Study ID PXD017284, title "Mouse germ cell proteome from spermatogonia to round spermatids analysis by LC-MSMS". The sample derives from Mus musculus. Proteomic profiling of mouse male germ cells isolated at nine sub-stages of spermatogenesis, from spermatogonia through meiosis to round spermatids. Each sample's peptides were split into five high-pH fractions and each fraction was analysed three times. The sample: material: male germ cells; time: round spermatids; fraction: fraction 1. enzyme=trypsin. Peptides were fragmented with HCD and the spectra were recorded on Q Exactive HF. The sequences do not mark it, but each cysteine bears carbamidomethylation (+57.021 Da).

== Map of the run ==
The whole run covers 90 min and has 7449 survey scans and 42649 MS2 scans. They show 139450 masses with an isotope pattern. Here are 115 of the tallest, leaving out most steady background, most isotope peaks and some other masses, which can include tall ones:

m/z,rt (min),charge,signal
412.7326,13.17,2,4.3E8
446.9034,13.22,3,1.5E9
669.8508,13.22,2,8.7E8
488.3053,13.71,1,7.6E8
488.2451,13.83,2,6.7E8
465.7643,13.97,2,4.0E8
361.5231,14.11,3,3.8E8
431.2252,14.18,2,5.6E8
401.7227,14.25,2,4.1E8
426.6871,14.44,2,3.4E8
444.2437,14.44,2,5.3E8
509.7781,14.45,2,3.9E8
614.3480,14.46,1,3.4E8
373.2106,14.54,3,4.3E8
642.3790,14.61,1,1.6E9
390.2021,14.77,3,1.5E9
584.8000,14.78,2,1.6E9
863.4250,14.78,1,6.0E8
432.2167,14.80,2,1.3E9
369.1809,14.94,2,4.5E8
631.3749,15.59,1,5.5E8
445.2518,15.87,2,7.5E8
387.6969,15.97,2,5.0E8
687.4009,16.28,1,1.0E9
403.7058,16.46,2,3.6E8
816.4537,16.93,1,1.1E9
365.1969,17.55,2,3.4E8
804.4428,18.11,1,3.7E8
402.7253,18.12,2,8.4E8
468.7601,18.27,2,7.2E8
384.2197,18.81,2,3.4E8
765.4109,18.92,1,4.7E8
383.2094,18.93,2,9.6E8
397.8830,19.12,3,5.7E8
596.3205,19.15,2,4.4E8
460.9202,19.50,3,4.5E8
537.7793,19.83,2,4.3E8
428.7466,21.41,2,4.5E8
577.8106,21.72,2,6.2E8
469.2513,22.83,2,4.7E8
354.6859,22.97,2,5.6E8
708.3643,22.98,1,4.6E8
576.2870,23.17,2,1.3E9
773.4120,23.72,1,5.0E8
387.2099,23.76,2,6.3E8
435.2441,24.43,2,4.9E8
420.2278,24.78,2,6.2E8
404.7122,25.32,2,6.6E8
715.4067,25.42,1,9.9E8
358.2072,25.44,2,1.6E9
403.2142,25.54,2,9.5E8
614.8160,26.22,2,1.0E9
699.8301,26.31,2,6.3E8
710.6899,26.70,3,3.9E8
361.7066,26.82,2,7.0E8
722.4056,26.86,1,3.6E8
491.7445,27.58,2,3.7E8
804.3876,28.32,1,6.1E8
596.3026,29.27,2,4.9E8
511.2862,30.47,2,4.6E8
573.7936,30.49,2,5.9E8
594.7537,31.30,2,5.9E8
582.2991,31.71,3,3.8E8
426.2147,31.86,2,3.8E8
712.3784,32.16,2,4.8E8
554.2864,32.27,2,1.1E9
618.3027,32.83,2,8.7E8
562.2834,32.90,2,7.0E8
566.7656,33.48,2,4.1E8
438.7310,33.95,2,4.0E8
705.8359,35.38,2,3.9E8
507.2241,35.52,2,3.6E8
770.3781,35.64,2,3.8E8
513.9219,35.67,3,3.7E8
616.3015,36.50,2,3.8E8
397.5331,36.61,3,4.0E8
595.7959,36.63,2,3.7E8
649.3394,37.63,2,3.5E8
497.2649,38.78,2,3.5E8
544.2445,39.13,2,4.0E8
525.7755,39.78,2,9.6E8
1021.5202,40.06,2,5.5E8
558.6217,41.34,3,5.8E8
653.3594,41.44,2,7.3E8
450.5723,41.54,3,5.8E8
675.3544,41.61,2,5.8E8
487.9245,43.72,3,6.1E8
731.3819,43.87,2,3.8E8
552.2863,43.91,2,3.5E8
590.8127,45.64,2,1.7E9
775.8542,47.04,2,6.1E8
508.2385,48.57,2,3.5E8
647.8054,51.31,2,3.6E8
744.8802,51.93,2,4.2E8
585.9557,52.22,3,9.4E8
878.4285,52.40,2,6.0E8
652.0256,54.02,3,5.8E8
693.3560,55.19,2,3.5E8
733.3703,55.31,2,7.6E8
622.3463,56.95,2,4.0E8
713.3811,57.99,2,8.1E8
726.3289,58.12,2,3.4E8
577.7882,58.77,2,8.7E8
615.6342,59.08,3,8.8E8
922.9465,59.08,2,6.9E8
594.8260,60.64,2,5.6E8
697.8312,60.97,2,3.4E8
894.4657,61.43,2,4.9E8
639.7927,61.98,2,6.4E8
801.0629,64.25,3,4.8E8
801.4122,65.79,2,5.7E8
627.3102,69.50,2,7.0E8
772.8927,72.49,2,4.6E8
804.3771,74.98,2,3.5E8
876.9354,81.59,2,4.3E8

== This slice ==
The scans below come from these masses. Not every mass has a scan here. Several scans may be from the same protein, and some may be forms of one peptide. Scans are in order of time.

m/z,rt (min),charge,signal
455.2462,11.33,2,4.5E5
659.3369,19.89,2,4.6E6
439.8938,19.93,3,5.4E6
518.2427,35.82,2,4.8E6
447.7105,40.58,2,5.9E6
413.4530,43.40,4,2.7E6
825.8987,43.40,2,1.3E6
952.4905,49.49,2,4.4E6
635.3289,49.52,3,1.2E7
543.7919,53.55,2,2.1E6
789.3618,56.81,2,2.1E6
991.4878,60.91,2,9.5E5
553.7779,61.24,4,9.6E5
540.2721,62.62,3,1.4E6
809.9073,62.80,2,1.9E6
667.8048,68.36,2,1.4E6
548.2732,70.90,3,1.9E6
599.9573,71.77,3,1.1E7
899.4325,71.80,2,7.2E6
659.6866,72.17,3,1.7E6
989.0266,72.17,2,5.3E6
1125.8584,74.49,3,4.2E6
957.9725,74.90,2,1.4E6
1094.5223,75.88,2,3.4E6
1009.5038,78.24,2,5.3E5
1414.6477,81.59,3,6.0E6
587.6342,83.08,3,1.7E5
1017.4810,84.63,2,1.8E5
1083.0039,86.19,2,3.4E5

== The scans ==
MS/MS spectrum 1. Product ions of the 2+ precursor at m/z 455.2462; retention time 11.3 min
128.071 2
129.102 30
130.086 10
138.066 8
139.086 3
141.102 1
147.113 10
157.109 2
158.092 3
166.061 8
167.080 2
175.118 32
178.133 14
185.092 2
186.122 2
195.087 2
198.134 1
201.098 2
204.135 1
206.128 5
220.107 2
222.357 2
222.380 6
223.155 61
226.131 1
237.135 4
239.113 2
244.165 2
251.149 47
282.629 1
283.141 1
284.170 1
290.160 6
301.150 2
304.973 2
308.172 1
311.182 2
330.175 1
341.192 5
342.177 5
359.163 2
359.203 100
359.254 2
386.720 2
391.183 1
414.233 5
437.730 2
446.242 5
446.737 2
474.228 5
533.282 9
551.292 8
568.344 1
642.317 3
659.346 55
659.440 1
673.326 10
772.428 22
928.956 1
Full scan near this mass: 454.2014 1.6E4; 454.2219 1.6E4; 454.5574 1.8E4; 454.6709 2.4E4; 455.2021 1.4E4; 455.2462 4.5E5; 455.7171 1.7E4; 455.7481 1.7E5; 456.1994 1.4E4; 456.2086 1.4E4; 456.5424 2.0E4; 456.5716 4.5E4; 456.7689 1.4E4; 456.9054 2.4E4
Likeliest peptide: HLGKDPSR
Confidence: 99%
Peak identities:
- y3, 359.203
- a2, 223.155
- y6, 659.346
- b2, 251.149
- y1, 175.118
- y7, 772.428
- b5-H2O, 533.282
- b5, 551.292
- b3-H2O, 290.160
- y3-H2O, 341.192
- y3-NH3, 342.177
- y4, 474.228
- internal LGKD, 414.233
- precursor-H2O++, 446.242
- y6-NH3, 642.317
- y1-NH3, 158.092
- internal PS, 185.092
- y7++, 386.720
- internal GKD, 301.150
- precursor-NH3++, 446.737
- y1-H2O, 157.109
- internal GK, 186.122
- internal PS-H2O, 167.080
- b3, 308.172
- y6++, 330.175

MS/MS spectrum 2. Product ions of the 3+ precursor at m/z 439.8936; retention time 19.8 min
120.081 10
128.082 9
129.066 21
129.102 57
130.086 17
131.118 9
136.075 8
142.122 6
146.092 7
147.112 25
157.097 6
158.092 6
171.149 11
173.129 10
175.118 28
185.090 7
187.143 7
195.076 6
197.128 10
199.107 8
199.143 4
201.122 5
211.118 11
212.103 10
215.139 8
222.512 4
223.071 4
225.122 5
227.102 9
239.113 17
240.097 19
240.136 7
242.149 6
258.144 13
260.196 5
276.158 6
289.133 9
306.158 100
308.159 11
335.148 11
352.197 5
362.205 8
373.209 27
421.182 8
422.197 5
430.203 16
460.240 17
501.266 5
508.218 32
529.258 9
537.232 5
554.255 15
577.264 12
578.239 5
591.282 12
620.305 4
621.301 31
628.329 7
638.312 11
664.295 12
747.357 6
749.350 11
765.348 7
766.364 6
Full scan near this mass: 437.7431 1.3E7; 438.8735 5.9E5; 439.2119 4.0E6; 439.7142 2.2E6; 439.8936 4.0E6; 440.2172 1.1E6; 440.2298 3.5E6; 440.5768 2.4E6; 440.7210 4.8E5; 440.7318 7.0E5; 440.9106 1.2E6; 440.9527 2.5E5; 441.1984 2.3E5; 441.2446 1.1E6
Likeliest peptide: VVKEDGVMSPEK
Confidence: 99%
Peak identities:
- b6-NH3++, 306.158
- y1-H2O, 129.102
- y3, 373.209
- y1, 147.112
- y1-NH3, 130.086
- y4, 460.240
- y2-H2O, 258.144
- y5, 591.282
- a2, 171.149
- b6, 628.329
- y2, 276.158
- y7, 747.357
- b2, 199.143

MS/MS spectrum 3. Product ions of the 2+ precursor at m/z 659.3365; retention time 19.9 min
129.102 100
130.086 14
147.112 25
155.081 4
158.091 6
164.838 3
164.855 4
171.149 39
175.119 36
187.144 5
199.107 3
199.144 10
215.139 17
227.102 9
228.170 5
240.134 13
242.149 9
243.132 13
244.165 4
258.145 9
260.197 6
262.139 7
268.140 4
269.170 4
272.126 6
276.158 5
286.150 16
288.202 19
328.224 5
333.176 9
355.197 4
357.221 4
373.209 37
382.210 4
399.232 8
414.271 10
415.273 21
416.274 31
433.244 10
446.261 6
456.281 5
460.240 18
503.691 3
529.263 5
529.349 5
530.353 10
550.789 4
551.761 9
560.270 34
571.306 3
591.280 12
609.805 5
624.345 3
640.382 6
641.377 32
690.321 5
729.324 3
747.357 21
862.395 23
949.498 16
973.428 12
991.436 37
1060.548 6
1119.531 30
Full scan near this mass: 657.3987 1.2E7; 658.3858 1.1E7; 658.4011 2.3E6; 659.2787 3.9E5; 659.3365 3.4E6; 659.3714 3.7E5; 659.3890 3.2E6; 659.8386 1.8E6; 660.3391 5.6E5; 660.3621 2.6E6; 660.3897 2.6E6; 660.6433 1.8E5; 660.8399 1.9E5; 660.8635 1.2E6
The same neutral mass as scan 2, at another charge and at about the same time. Recurring here: that scan's b2, y1, y2, y3, y4 and y5.
Likeliest peptide: VVKEDGVMSPEK
Confidence: 99%
Peak identities:
- y1-H2O, 129.102
- a2, 171.149
- y9, 991.436
- y3, 373.209
- y10++, 560.270
- y10, 1119.531
- y1, 147.112
- y8, 862.395
- y4, 460.240
- y1-NH3, 130.086
- y5, 591.280
- y9-H2O, 973.428
- b2, 199.144
- y2-H2O, 258.145
- y10-NH3++, 551.761
- internal PE, 227.102
- internal DGV, 272.126
- b4, 456.281
- internal VK, 228.170
- y2, 276.158
- y11++, 609.805
- y3-H2O, 355.197
- b5, 571.306
- internal PE-CO, 199.107

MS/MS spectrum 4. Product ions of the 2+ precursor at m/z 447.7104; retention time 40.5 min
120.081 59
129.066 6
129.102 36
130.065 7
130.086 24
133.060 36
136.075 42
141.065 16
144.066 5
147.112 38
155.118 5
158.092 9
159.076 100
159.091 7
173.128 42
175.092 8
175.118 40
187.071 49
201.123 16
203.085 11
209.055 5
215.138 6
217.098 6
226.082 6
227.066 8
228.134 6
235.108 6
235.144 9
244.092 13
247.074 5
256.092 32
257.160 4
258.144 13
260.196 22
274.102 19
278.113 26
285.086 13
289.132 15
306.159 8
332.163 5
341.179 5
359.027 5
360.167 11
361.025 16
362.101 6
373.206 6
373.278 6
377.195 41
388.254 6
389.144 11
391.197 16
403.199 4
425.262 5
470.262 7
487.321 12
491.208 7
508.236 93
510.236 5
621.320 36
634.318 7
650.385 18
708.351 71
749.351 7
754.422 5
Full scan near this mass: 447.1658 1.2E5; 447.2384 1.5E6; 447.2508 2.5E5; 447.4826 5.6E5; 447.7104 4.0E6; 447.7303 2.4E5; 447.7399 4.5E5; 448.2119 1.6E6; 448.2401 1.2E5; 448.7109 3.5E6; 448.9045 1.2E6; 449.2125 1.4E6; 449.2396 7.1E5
Likeliest peptide: DASLMAMR
Confidence: 99%
Peak identities:
- a2, 159.076
- y4, 508.236
- y6, 708.351
- b2, 187.071
- internal SL-CO, 173.128
- y3, 377.195
- y1, 175.118
- y5, 621.320
- b3-H2O, 256.092
- b3, 274.102
- internal SL, 201.123
- y2-NH3, 289.132
- internal MA, 203.085
- y3-NH3, 360.167
- y1-NH3, 158.092
- y2, 306.159
- internal MA-CO, 175.092
- y4-NH3, 491.208
- internal SLM, 332.163
- internal ASLM, 403.199

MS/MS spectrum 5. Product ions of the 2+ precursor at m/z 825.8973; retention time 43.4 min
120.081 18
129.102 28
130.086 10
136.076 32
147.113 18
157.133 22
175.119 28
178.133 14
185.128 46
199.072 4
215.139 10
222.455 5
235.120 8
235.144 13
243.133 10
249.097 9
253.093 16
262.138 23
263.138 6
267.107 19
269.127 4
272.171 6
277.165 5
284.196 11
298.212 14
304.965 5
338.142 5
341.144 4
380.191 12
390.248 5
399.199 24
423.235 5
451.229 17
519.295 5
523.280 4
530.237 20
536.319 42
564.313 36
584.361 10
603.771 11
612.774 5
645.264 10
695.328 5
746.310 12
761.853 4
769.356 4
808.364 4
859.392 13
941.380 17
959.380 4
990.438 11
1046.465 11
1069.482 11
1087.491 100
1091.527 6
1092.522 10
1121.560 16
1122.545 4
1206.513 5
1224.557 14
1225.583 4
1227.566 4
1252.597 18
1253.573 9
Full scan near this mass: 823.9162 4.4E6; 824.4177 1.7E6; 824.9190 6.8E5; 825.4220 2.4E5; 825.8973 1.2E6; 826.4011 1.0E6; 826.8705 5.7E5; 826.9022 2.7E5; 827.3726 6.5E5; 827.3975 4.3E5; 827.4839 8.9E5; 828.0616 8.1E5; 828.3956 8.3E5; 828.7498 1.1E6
Likeliest peptide: IALEHPMLTDMHDK
Confidence: 99%
Peak identities:
- y9, 1087.491
- b2, 185.128
- a5, 536.319
- b5, 564.313
- y1-H2O, 129.102
- y3, 399.199
- y2, 262.138
- a2, 157.133
- y4, 530.237
- internal EH, 267.107
- b11, 1252.597
- y1, 147.113
- internal ALEH, 451.229
- b10, 1121.560
- internal HD, 253.093
- b3, 298.212
- y10, 1224.557
- y7, 859.392
- y6, 746.310
- internal LEH, 380.191
- y10-H2O++, 603.771
- y9-H2O, 1069.482
- y8, 990.438
- internal LE, 243.133
- y1-NH3, 130.086
- y5, 645.264
- internal LT, 215.139
- internal EH-H2O, 249.097
- internal HP, 235.120
- y10++, 612.774
- b12++, 695.328
- y13++, 769.356

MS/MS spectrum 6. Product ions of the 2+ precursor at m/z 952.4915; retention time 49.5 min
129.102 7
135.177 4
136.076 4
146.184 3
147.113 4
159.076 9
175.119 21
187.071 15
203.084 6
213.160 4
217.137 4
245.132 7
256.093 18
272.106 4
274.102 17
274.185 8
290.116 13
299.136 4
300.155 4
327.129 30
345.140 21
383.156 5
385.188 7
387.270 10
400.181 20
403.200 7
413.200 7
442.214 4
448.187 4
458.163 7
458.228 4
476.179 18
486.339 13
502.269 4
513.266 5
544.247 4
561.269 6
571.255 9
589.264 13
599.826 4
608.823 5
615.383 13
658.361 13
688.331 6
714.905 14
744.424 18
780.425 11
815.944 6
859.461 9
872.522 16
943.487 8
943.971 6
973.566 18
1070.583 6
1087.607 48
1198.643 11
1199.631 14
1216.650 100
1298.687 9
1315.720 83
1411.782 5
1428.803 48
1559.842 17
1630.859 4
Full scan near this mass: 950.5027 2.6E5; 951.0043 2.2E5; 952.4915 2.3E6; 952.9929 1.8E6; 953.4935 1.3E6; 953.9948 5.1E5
Likeliest peptide: GESAMLVENTKEEVIVR
Confidence: 99%
Peak identities:
- y10, 1216.650
- y11, 1315.720
- y12, 1428.803
- y9, 1087.607
- b4-H2O, 327.129
- b4, 345.140
- y1, 175.119
- y8, 973.566
- b5, 476.179
- y6, 744.424
- b3-H2O, 256.093
- y13, 1559.842
- b3, 274.102
- y7, 872.522
- b2, 187.071
- y10-NH3, 1199.631
- y12++, 714.905
- y4, 486.339
- y5, 615.383
- y11++, 658.361
- internal SAM, 290.116
- b6, 589.264
- y13++, 780.425
- y10-H2O, 1198.643
- y3, 387.270
- y15++, 859.461
- a2, 159.076
- y11-NH3, 1298.687
- b6-H2O, 571.255
- y2, 274.185
- precursor-H2O++, 943.487
- internal ML, 245.132
- internal SAML, 403.200
- a6, 561.269
- precursor-NH3++, 943.971
- internal AM, 203.084
- b7, 688.331
- y9-NH3, 1070.583
- y14++, 815.944
- y10++, 608.823
- y12-NH3, 1411.782
- internal ML-CO, 217.137
- internal LV, 213.160
- y10-H2O++, 599.826
- a5, 448.187
- internal SAM-H2O, 272.106

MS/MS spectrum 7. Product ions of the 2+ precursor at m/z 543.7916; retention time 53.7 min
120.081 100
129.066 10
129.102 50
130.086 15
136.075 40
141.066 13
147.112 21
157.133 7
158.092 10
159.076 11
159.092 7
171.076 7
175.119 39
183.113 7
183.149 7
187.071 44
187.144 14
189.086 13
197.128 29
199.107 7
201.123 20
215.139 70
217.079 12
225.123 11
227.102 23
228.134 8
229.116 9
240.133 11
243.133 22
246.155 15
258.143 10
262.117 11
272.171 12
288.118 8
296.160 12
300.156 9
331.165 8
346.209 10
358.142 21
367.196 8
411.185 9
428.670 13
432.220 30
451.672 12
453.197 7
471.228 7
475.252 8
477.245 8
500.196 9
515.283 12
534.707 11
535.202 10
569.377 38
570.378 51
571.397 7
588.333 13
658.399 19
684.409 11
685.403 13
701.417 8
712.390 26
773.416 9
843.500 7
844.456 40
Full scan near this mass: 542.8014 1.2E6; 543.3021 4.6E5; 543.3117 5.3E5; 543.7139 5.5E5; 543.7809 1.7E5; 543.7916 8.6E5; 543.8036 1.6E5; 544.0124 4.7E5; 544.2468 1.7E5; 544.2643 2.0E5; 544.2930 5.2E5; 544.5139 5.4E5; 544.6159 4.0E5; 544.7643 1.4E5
Likeliest peptide: ELGELLGEAR
Confidence: 99%
Peak identities:
- a2, 215.139
- y8, 844.456
- y1, 175.119
- y4, 432.220
- b7, 712.390
- b2, 243.133
- y6, 658.399
- y2, 246.155
- b2-H2O, 225.123
- y1-NH3, 158.092
- b3, 300.156
- b4-H2O, 411.185

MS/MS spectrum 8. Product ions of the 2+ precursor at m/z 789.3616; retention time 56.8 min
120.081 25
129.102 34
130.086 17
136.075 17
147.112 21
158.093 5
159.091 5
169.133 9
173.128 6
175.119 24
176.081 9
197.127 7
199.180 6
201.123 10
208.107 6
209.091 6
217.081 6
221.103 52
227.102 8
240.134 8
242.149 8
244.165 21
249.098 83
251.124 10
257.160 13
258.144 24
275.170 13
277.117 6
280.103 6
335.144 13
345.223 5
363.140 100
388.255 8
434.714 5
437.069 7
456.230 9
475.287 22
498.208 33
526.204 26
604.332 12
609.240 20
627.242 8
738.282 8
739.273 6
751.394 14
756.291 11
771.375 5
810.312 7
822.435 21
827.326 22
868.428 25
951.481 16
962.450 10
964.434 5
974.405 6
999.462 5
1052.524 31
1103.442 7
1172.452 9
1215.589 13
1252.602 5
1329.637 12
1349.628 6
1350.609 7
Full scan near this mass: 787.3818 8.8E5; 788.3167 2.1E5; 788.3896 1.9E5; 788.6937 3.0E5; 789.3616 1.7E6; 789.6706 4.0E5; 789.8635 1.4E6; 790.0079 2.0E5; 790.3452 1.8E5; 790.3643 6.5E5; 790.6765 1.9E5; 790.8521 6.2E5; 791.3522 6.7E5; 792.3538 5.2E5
Likeliest peptide: [Gln->pyro-Glu]-QHNYTEAFESLQK
Confidence: 99%
Peak identities:
- b3, 363.140
- b2, 249.098
- a2, 221.103
- y1-H2O, 129.102
- a4, 498.208
- y9, 1052.524
- b4, 526.204
- F immonium, 120.081
- y2-NH3, 258.144
- y4, 475.287
- b7, 827.326
- y1, 147.112
- y7, 822.435
- b5-H2O, 609.240
- Y immonium, 136.075
- y1-NH3, 130.086
- y8, 951.481
- y6, 751.394
- y2-H2O, 257.160
- y10, 1215.589
- y2, 275.170
- a3, 335.144
- y11, 1329.637
- y5, 604.332
- b6, 756.291
- internal SL, 201.123
- b10-H2O, 1172.452
- y3, 388.255
- internal LQ, 242.149
- b6-H2O, 738.282
- b9, 1103.442
- b7-NH3, 810.312
- b8, 974.405
- internal FE, 277.117
- internal ES, 217.081
- internal SL-CO, 173.128
- b6-NH3, 739.273

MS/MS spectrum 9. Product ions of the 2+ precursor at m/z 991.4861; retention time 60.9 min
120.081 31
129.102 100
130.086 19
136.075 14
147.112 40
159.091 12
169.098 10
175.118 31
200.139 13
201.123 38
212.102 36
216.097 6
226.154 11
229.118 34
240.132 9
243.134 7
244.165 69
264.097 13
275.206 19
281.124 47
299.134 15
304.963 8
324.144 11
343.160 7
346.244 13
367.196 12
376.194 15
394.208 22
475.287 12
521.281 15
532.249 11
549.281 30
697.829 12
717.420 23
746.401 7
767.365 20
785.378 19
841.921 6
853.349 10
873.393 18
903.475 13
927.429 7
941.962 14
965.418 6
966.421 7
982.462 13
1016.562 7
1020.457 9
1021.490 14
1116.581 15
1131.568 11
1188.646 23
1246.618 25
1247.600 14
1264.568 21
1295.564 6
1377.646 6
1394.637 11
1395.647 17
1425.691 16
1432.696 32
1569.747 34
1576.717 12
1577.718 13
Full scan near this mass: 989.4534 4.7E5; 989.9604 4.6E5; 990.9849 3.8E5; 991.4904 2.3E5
Likeliest peptide: NPSIHWDDIADLEEAKK isolated at M+1
Confidence: 99%
Peak identities:
- y1-H2O, 129.102
- b3-H2O, 281.124
- y1, 147.112
- internal SI, 201.123
- b2, 212.102
- y13, 1569.747
- internal DI, 229.118
- y12, 1432.696
- b5, 549.281
- y11, 1246.618
- y6, 717.420
- b4-H2O, 394.208
- b11, 1264.568
- y2, 275.206
- y1-NH3, 130.086
- y13++, 785.378
- b3, 299.134
- a5, 521.281
- precursor-NH3++, 982.462
- internal AK, 200.139
- y3, 346.244
- y8, 903.475
- y4, 475.287
- W immonium, 159.091
- internal HW, 324.144
- b5-NH3, 532.249
- y10, 1131.568
- b8 isotope, 966.421
- y9, 1016.562
- internal LE, 243.134
- b12, 1377.646
- y14++, 841.921
- b8, 965.418

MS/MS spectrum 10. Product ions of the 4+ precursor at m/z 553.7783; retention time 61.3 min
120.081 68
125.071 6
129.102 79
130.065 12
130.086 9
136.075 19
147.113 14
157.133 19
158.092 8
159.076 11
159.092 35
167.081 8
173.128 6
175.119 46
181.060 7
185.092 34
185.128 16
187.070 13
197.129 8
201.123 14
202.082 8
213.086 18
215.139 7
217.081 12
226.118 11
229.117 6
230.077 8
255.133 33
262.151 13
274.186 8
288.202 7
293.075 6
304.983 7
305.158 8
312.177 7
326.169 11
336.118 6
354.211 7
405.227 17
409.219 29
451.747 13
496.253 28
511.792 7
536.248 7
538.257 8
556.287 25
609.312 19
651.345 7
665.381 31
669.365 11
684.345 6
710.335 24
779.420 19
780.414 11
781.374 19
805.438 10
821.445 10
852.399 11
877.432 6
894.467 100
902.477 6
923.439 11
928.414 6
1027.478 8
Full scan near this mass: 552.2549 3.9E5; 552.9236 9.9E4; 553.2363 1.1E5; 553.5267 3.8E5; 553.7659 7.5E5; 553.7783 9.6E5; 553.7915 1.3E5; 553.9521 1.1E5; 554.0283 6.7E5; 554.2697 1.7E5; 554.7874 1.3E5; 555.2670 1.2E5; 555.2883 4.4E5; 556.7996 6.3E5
Likeliest peptide: DEPFRDPAVWPPPVPAEHR
Confidence: 90%
Peak identities:
- F immonium, 120.081
- y1, 175.119
- W immonium, 159.092
- y5, 609.312
- y8++, 451.747
- a2, 217.081
- y12-H2O++, 669.365
- y7, 805.438
- b9, 1027.478
- y5++, 305.158
- y1-NH3, 158.092
- y2, 312.177
- b16-H2O++, 877.432
- y8, 902.477
- internal PFRDPA, 684.345
- b8, 928.414

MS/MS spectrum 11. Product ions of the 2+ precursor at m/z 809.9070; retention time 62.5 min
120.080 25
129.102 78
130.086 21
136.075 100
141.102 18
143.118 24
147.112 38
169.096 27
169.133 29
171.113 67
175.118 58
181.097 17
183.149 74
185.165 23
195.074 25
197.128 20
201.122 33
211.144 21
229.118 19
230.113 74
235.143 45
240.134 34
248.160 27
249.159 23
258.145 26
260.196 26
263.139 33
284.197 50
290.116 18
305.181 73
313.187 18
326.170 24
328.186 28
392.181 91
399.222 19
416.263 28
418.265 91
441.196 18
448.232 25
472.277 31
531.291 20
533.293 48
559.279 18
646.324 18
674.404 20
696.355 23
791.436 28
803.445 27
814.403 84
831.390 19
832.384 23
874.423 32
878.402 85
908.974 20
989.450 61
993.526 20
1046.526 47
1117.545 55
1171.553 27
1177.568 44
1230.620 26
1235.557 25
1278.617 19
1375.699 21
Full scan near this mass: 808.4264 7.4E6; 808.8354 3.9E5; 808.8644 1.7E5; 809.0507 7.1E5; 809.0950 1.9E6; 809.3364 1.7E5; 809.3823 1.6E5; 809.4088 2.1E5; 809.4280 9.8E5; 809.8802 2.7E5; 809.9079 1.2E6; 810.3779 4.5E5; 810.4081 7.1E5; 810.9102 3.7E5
Likeliest peptide: VTGMLKDVEDDLQR
Confidence: 99%
Peak identities:
- y8, 989.450
- y1, 175.118
- y9, 1117.545
- b3-H2O, 240.134
- b2, 201.122
- y7, 874.423
- y3, 416.263
- y10, 1230.620
- b3, 258.145
- y4, 531.291
- y5, 646.324
- y9++, 559.279
Probably co-isolated: ENPTMNEELICLR, charge 2, m/z 809.88; its peaks: y3 448.232, y5 674.404, y6 803.445, y8 1046.526, y9 1177.568, y10 1278.617

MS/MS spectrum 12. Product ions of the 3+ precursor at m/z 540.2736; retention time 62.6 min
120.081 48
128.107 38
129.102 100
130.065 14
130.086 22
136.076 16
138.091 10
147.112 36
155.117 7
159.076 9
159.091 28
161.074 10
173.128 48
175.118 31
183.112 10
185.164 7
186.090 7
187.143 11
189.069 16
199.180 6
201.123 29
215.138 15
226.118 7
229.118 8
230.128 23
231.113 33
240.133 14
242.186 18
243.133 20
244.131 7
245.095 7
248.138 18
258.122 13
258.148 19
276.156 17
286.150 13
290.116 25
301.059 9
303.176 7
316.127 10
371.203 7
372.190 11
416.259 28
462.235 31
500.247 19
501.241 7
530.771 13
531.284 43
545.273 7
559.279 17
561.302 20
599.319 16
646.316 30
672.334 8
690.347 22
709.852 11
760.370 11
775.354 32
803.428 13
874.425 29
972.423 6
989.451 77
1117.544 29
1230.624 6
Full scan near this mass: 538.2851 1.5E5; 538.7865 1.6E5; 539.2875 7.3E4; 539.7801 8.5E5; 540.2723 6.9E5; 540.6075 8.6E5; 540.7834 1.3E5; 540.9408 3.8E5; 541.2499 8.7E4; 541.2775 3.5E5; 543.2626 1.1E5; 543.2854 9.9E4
Same neutral mass as scan 11, at another charge and at about the same time. Shared peaks include scan 11's y3, y4, y5, y7, y8, y9, y9++ and y10.
Likeliest peptide: VTGMLKDVEDDLQR
Confidence: 99%
Peak identities:
- y8, 989.451
- a2, 173.128
- y4, 531.284
- y6, 775.354
- y1, 175.118
- y5, 646.316
- y9, 1117.544
- y7, 874.425
- b2, 201.123
- y3, 416.259
- internal TGM, 290.116
- b3, 258.148
- y9++, 559.279
- b3-H2O, 240.133
- y2-NH3, 286.150
- y13++, 760.370
- y12++, 709.852
- b2-H2O, 183.112
- y11-H2O++, 672.334
- y2, 303.176
- y10, 1230.624
- y8-NH3, 972.423
Probably co-isolated: QFLEVWEK, charge 2, m/z 539.78; its peaks: y1 147.112, y2 276.156, y3 462.235, y4 561.302, y5 690.347, y6 803.428

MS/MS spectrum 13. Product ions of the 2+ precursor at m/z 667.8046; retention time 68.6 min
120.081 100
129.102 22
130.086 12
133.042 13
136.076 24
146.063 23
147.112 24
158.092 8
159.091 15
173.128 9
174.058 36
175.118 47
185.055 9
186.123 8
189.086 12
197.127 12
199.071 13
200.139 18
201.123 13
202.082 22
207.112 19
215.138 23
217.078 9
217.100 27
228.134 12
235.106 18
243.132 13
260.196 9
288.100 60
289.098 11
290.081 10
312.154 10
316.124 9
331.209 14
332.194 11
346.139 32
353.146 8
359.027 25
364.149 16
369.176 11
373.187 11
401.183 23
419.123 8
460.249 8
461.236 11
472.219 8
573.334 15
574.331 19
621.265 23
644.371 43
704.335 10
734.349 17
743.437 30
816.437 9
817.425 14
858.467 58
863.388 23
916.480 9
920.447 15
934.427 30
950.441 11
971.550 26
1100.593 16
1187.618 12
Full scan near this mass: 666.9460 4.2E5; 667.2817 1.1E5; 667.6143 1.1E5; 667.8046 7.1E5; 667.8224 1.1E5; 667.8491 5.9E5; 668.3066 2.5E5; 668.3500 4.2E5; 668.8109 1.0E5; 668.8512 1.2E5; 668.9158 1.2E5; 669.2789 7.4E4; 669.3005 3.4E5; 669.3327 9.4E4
Likeliest peptide: [Acetyl]-MNLAEICENAK
Confidence: 99%
Peak identities:
- b2, 288.100
- b1, 174.058
- y8, 934.427
- y1, 147.112
- a1, 146.063
- b3, 401.183
- y7, 863.388
- y5, 621.265
- y1-H2O, 129.102
- y2-H2O, 200.139
- y6, 734.349
- y2-NH3, 201.123
- C(cam) immonium, 133.042
- y1-NH3, 130.086
- y3, 332.194
- y4, 461.236
- a3, 373.187
- b4, 472.219
Probably co-isolated: FSEIDVALEGVR, charge 2, m/z 667.85; its peaks: y1 175.118, b2 235.106, y3 331.209, b3 364.149, y4 460.249, y5 573.334, y6 644.371, y7 743.437, y8 858.467, y9 971.550, y10 1100.593, y11 1187.618

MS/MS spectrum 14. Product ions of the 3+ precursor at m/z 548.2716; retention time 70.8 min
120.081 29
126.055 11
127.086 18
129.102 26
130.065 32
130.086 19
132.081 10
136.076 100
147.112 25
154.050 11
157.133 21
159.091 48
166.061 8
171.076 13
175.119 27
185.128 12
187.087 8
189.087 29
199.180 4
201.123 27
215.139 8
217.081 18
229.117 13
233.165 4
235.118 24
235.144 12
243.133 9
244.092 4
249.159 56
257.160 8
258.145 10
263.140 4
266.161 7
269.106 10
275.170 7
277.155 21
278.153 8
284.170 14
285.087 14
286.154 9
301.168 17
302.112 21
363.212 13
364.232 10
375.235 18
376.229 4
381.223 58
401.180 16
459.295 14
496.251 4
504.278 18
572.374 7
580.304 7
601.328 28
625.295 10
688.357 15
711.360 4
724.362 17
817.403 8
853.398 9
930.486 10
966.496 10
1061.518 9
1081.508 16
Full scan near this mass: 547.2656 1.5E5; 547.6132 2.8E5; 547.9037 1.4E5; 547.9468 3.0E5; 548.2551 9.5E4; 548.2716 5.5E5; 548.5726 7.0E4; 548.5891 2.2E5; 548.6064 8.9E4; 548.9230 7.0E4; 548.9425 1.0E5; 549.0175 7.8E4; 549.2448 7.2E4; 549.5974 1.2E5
Likeliest peptide: LYVWDLEVEDPHK
Confidence: 99%
Peak identities:
- Y immonium, 136.076
- y3, 381.223
- a2, 249.159
- W immonium, 159.091
- y1-H2O, 129.102
- y1, 147.112
- b2, 277.155
- y1-NH3, 130.086
- y6, 724.362
- y9, 1081.508
- internal VWD, 401.180
- y2, 284.170
- y3-H2O, 363.212
- y5, 625.295
- y8, 966.496
- y7, 853.398
- y2-H2O, 266.161
- y4, 496.251
- b3, 376.229

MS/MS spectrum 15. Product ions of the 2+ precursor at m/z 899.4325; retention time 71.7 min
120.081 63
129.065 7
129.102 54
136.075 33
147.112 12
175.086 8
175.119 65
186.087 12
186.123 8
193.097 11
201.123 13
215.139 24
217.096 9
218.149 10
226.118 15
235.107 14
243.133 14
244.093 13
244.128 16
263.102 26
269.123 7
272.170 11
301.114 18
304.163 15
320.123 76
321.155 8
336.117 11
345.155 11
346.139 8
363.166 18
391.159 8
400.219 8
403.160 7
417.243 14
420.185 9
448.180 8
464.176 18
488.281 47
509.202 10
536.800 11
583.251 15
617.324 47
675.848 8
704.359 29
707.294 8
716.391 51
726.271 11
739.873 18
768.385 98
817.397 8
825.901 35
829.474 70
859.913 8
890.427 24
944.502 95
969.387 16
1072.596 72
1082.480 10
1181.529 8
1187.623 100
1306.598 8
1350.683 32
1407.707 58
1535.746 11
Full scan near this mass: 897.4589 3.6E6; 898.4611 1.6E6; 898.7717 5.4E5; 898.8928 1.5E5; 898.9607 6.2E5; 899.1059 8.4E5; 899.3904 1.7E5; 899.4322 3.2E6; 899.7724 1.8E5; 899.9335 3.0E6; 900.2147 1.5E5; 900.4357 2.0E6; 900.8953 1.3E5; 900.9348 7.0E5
Likeliest peptide: FDGAGYDKDLVEALER
Confidence: 99%
Peak identities:
- y10, 1187.623
- y14++, 768.385
- y8, 944.502
- b3, 320.123
- y9, 1072.596
- y7, 829.474
- y1, 175.119
- F immonium, 120.081
- y12, 1407.707
- y6, 716.391
- y4, 488.281
- y5, 617.324
- y15++, 825.901
- Y immonium, 136.075
- y11, 1350.683
- y12++, 704.359
- b2, 263.102
- internal LE-CO, 215.139
- precursor-H2O++, 890.427
- a4, 363.166
- y13++, 739.873
- internal DGAG, 301.114
- b9, 969.387
- internal DK, 244.128
- y2, 304.163
- y3, 417.243
- a2, 235.107
- internal LE, 243.133
- internal DGA, 244.093
- internal GAG, 186.087
- b7, 726.271
- internal GYD, 336.117
- y9++, 536.800
- b10, 1082.480
- a5, 420.185
- b4, 391.159
- y11++, 675.848
- y3-NH3, 400.219
- b5, 448.180
- y15-NH3++, 817.397
- internal GA, 129.065

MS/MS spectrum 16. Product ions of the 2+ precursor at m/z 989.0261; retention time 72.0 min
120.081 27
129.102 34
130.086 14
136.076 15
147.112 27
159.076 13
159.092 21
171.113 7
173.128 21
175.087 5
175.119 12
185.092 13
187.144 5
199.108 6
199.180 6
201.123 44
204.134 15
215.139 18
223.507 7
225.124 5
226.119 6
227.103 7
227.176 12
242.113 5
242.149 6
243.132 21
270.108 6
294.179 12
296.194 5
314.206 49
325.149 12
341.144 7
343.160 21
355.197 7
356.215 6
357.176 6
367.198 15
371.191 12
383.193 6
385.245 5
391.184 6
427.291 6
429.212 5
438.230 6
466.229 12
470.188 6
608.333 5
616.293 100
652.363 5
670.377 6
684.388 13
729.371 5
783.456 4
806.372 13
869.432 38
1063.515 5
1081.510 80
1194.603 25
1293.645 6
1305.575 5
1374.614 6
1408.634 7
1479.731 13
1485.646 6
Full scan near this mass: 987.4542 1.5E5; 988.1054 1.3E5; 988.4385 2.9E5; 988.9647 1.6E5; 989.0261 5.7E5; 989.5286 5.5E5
Likeliest peptide: TVLIAADVLPDGPVPQDEK
Confidence: 99%
Peak identities:
- y5, 616.293
- y10, 1081.510
- b3, 314.206
- b2, 201.123
- y8, 869.432
- y1-H2O, 129.102
- y1, 147.112
- y11, 1194.603
- a2, 173.128
- y1-NH3, 130.086
- y14, 1479.731
- b7, 684.388
- internal PDGPV, 466.229
- internal IAAD, 371.191
- internal PVP, 294.179
- internal LI, 227.176
- internal PQD, 341.144
- internal AADV, 357.176
- y3, 391.184
- internal LPDG, 383.193
- internal PDG, 270.108
- b4, 427.291
- internal LI-CO, 199.180
- internal PQDE, 470.188
- y12, 1293.645
- internal PQ, 226.119
- b3-H2O, 296.194
- y10-H2O, 1063.515
- b8, 783.456

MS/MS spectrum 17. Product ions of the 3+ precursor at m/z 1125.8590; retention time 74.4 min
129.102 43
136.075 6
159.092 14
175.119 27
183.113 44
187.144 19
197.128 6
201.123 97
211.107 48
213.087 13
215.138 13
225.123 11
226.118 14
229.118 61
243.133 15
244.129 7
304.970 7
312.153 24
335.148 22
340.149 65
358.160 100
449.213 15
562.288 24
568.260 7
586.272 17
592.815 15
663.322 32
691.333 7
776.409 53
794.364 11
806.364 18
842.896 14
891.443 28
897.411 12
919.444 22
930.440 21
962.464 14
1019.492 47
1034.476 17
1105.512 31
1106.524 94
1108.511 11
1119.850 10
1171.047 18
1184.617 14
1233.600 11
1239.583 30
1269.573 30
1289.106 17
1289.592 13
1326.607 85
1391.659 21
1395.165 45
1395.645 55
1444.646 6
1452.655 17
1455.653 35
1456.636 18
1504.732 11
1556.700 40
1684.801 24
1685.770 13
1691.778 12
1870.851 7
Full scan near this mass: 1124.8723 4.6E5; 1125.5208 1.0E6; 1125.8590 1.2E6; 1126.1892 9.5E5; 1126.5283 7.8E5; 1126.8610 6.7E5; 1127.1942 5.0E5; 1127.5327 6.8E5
Likeliest peptide: EVELDPDVHLEDIADKTEGYSGADITNICR isolated at M+1
Confidence: 99%
Peak identities:
- b3, 358.160
- a2, 201.123
- y10, 1106.524
- y12, 1326.607
- b3-H2O, 340.149
- b2, 229.118
- y6, 776.409
- b2-H2O, 211.107
- y9, 1019.492
- y25++, 1395.165
- y14, 1556.700
- y13, 1455.653
- y5, 663.322
- y20-H2O++, 1105.512
- y11, 1269.573
- y22++, 1239.583
- y7, 891.443
- y1, 175.119
- y15, 1684.801
- internal PDV, 312.153
- y2, 335.148
- internal IT-CO, 187.144
- y21++, 1171.047
- b5, 586.272
- b9, 1034.476
- y23++, 1289.106
- y26++, 1452.655
- internal EL, 243.133
- internal PDVH, 449.213
- y15++, 842.896
- y8, 962.464
- internal DP, 213.087
- internal IT, 215.138
- b8, 897.411
- b13, 1504.732
- internal EL-H2O, 225.123
- precursor-NH3+++, 1119.850
- b5-H2O, 568.260
- y17, 1870.851
- internal DK, 244.129
- internal IT-H2O, 197.128
- Y immonium, 136.075

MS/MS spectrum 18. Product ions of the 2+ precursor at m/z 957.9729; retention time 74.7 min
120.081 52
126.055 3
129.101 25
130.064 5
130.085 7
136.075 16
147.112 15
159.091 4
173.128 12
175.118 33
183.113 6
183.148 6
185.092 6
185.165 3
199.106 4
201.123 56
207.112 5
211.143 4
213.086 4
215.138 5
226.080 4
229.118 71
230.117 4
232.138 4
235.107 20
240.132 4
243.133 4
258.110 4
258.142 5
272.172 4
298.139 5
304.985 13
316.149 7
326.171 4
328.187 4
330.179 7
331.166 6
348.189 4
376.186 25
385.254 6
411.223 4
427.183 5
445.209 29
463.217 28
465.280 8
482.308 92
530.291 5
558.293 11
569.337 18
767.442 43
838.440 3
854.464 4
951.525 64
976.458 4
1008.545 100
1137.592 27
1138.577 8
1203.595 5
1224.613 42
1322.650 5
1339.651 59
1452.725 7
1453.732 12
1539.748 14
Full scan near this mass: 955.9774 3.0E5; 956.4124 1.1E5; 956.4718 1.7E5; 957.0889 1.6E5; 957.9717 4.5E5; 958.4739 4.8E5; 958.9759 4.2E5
Likeliest peptide: DLFSLDSEGPSPTSPPLR
Confidence: 99%
Peak identities:
- y10, 1008.545
- y4, 482.308
- b2, 229.118
- y9, 951.525
- y13, 1339.651
- a2, 201.123
- F immonium, 120.081
- y7, 767.442
- y12, 1224.613
- y1, 175.118
- b4-H2O, 445.209
- b4, 463.217
- y11, 1137.592
- b3, 376.186
- internal FS, 235.107
- y5, 569.337
- y15, 1539.748
- y14 isotope, 1453.732
- b5-H2O, 558.293
- y4-NH3, 465.280
- internal SLD, 316.149
- y14, 1452.725
- internal PS, 185.092
- y3, 385.254
- internal PL-CO, 183.148
- internal FS-CO, 207.112
- internal SLD-H2O, 298.139
- a3, 348.189
- internal PT, 199.106
- y8, 854.464
- internal PL, 211.143

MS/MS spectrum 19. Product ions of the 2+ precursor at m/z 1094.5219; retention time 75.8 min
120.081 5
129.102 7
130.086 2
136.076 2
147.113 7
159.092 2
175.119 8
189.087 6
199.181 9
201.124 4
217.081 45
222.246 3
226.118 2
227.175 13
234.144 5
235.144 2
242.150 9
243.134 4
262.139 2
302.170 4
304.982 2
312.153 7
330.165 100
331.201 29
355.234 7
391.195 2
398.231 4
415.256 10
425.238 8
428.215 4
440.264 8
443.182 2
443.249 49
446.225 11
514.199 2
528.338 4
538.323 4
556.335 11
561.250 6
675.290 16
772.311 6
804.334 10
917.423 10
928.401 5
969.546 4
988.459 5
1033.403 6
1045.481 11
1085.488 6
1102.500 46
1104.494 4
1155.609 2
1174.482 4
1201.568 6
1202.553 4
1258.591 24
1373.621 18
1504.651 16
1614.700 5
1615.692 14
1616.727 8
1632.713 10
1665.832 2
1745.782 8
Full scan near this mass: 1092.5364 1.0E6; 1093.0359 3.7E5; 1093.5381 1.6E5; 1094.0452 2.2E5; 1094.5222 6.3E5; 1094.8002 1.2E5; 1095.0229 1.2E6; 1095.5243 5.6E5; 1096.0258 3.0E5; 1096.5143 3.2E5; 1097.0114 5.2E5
Likeliest peptide: SELLIQMDGVGGALENDDPSK
Confidence: 99%
Peak identities:
- b3, 330.165
- b4, 443.249
- y11, 1102.500
- b2, 217.081
- y3, 331.201
- y13, 1258.591
- y14, 1373.621
- y15, 1504.651
- y6, 675.290
- y16-NH3, 1615.692
- internal LL, 227.175
- y10, 1045.481
- y4, 446.225
- b5, 556.335
- y16, 1632.713
- a4, 415.256
- y7, 804.334
- y8, 917.423
- internal LL-CO, 199.181
- internal IQ, 242.150
- y17, 1745.782
- b4-H2O, 425.238
- b3-H2O, 312.153
- internal LIQ, 355.234
- y1-H2O, 129.102
- y1, 147.113
- a2, 189.087
- y12, 1201.568
- y5, 561.250
- y11-NH3, 1085.488
- y2, 234.144
- y9, 988.459
- y16-H2O, 1614.700
- a5, 528.338
- b5-H2O, 538.323
- internal EL, 243.134
- a3, 302.170
- y4-H2O, 428.215
- y1-NH3, 130.086

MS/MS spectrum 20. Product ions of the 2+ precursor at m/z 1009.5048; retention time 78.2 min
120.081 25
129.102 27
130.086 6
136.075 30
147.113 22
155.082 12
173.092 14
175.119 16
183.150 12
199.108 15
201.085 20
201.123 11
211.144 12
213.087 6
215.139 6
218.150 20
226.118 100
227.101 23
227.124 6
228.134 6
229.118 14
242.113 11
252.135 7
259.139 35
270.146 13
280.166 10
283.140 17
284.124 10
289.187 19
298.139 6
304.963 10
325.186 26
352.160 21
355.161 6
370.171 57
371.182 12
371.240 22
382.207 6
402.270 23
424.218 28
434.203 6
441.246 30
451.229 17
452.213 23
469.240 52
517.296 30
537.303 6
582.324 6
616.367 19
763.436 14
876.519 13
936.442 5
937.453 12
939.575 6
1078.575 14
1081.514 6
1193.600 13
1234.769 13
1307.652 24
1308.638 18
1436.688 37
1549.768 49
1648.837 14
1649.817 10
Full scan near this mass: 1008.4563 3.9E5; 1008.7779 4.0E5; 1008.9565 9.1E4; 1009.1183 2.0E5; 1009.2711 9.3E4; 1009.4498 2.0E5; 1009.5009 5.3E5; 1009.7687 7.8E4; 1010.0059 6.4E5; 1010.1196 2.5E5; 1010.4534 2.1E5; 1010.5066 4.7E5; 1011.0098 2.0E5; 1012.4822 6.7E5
Likeliest peptide: SGPQVIENDSDLFVDLAAK
Confidence: 99%
Peak identities:
- internal PQ, 226.118
- b4, 370.171
- b5, 469.240
- y14, 1549.768
- y13, 1436.688
- a5, 441.246
- y5, 517.296
- y1-H2O, 129.102
- internal PQV, 325.186
- F immonium, 120.081
- y12, 1307.652
- y4, 402.270
- b5-NH3, 452.213
- y1, 147.113
- b4-H2O, 352.160
- y2, 218.150
- y3, 289.187
- y6, 616.367
- b5-H2O, 451.229
- internal GPQ, 283.140
- y7, 763.436
- y10, 1078.575
- internal DL, 229.118
- y15, 1648.837
- y8, 876.519
- y11, 1193.600
- internal GP, 155.082
- b3, 242.113
- y2-NH3, 201.123
- internal QV, 228.134
- b6, 582.324
- y1-NH3, 130.086
- internal GPQV, 382.207

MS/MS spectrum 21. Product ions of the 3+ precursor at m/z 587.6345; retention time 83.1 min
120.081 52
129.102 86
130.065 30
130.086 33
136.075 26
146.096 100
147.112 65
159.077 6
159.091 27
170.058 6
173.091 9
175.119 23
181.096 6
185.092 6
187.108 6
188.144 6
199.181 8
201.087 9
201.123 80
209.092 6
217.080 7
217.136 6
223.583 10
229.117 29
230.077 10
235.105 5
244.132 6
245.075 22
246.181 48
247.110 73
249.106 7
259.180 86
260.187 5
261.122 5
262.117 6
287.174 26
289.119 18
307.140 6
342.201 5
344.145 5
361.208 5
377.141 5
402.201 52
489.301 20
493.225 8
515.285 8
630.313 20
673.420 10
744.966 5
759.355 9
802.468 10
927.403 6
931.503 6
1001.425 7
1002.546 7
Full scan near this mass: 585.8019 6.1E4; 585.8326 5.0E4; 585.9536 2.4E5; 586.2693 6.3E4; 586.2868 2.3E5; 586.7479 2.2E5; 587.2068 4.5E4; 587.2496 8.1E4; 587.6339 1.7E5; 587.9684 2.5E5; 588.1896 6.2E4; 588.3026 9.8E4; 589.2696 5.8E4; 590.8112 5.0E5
Likeliest peptide: [Delta:H(2)C(2)]-IFDIDEAEEAIKDVK
Confidence: 90%
Peak identities:
- a2, 259.180
- y1-H2O, 129.102
- y1, 147.112
- b3, 402.201
- F immonium, 120.081
- y2, 246.181
- y1-NH3, 130.086
- b2, 287.174
- b5, 630.313
- y4, 489.301
- y6, 673.420
- y7, 802.468
- b6, 759.355
- b4, 515.285
- y9, 1002.546
- y8, 931.503
- y3, 361.208
- internal DID, 344.145

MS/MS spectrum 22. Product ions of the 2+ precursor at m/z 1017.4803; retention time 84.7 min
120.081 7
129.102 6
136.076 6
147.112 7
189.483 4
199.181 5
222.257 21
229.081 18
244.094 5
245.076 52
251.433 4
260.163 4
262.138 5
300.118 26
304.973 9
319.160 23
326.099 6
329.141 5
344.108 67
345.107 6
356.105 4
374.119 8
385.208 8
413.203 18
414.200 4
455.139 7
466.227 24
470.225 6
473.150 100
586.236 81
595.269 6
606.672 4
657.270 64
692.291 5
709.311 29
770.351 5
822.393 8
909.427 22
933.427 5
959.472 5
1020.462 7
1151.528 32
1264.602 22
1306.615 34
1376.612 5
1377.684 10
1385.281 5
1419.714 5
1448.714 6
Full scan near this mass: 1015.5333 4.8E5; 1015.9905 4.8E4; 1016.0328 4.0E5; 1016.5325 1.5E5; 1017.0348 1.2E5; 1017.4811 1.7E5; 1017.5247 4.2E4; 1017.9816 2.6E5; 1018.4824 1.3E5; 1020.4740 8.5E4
Likeliest peptide: [Acetyl]-GEDELALLNQSINEFGDK
Confidence: 99%
Peak identities:
- b4, 473.150
- b5, 586.236
- b3, 344.108
- b6, 657.270
- internal ED, 245.076
- y10, 1151.528
- y6, 709.311
- y4, 466.227
- y3, 319.160
- y8, 909.427
- y11, 1264.602
- b2, 229.081
- y12, 1377.684
- internal EDE, 374.119
- y7, 822.393
- y1, 147.112
- b4-H2O, 455.139
- F immonium, 120.081
- y9-NH3, 1020.462
- b3-H2O, 326.099
- y1-H2O, 129.102
- y5, 595.269
- b7, 770.351
- y2, 262.138
- y6-NH3, 692.291
- internal EDE-H2O, 356.105

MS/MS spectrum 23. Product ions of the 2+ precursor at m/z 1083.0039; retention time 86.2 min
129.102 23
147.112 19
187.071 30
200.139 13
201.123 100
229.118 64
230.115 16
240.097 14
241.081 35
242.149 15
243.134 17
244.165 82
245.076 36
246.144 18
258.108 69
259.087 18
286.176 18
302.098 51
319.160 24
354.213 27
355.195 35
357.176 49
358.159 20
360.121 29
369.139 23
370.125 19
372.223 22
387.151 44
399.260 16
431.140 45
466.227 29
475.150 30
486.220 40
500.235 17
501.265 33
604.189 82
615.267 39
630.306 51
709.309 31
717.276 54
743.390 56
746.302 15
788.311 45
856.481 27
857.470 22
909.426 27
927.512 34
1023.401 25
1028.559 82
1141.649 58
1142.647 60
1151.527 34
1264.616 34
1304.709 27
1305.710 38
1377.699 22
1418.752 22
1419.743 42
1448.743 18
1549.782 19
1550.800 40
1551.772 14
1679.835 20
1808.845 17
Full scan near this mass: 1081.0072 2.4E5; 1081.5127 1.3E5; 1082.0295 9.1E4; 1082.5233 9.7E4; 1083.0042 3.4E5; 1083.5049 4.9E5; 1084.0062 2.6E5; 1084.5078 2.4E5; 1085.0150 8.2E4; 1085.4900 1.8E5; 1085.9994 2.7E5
Against scan 22, this peptide measures about 131.05 Da heavier. Recurring here: scan 22's y1, y3, y4, y6, y8, y10, y11 and y12. Shifted by that mass: that scan's b2 to 360.121 (b3 here), b3 to 475.150 (b4 here), b4 to 604.189 (b5 here), b5 to 717.276 (b6 here), b6 to 788.311 (b7 here).
Likeliest peptide: [Acetyl]-MGEDELALLNQSINEFGDK
Confidence: 99%
Peak identities:
- b5, 604.189
- b6, 717.276
- internal GED, 302.098
- internal INE, 357.176
- internal GEDE, 431.140
- b7, 788.311
- y10, 1151.527
- y11, 1264.616
- y6, 709.309
- b4, 475.150
- b3, 360.121
- y4, 466.227
- y8, 909.426
- y3, 319.160
- y1-H2O, 129.102
- y12, 1377.699
- internal DEL, 358.159
- y1, 147.112
- y13, 1448.743

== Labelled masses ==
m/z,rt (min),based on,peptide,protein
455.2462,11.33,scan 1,HLGKDPSR,Fbxw9
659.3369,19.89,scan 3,VVKEDGVMSPEK,Rtn4
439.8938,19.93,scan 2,VVKEDGVMSPEK,Rtn4
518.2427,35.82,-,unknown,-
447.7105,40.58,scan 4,DASLMAMR,Katnal1 (or a close relative)
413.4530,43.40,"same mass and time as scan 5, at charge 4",IALEHPMLTDMHDK,Mkln1
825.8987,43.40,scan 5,IALEHPMLTDMHDK,Mkln1
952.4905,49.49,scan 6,GESAMLVENTKEEVIVR,Rtn4
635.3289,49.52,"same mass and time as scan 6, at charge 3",GESAMLVENTKEEVIVR,Rtn4
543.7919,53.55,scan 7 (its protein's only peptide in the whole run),ELGELLGEAR,Kctd13 (rests on one peptide)
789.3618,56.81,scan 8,[Gln->pyro-Glu]-QHNYTEAFESLQK,Mkln1
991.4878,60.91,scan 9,NPSIHWDDIADLEEAKK isolated at M+1,Katnal1
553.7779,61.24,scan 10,DEPFRDPAVWPPPVPAEHR,Katnal1
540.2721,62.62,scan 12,VTGMLKDVEDDLQR,Naa35
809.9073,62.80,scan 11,VTGMLKDVEDDLQR,Naa35
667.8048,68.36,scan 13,[Acetyl]-MNLAEICENAK,Katnal1
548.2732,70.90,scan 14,LYVWDLEVEDPHK,Eed
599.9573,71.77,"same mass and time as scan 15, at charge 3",FDGAGYDKDLVEALER,Katnal1
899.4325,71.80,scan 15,FDGAGYDKDLVEALER,Katnal1
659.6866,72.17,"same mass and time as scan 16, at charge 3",TVLIAADVLPDGPVPQDEK,Ccdc134
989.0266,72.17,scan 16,TVLIAADVLPDGPVPQDEK,Ccdc134
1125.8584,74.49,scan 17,EVELDPDVHLEDIADKTEGYSGADITNICR isolated at M+1,Katnal1
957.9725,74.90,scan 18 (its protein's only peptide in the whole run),DLFSLDSEGPSPTSPPLR,Pagr1a (rests on one peptide)
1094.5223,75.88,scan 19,SELLIQMDGVGGALENDDPSK,Katnal1
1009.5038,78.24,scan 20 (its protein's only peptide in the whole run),SGPQVIENDSDLFVDLAAK,Snrnp48 (rests on one peptide)
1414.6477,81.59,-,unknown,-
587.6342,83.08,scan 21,[Delta:H(2)C(2)]-IFDIDEAEEAIKDVK,Eif2s2
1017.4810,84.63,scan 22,[Acetyl]-GEDELALLNQSINEFGDK,Spc25
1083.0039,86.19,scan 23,[Acetyl]-MGEDELALLNQSINEFGDK,Spc25

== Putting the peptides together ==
- Scans 2, 3 and 6: 2 peptides of Reticulon-4 (Rtn4, Q99P72). These scans cover residues 294-310 and 336-347 of its 1162 residues.
- Scans 4, 9, 10, 13, 15, 17 and 19: 7 peptides of Katanin p60 ATPase-containing subunit A-like 1 (Katnal1, Q8K0T4). These scans cover residues 1-11, 90-108, 179-194, 200-216, 328-348 and 394-431 of its 488 residues. 1 of the peptides could also come from a close relative.
- Scans 5 and 8: 2 peptides of Muskelin (Mkln1, O89050). These scans cover residues 186-198 and 202-215 of its 735 residues.
- Scans 22 and 23: 2 peptides of Kinetochore protein Spc25 (Spc25, Q3UA16). These scans cover residues 1-19 of its 226 residues.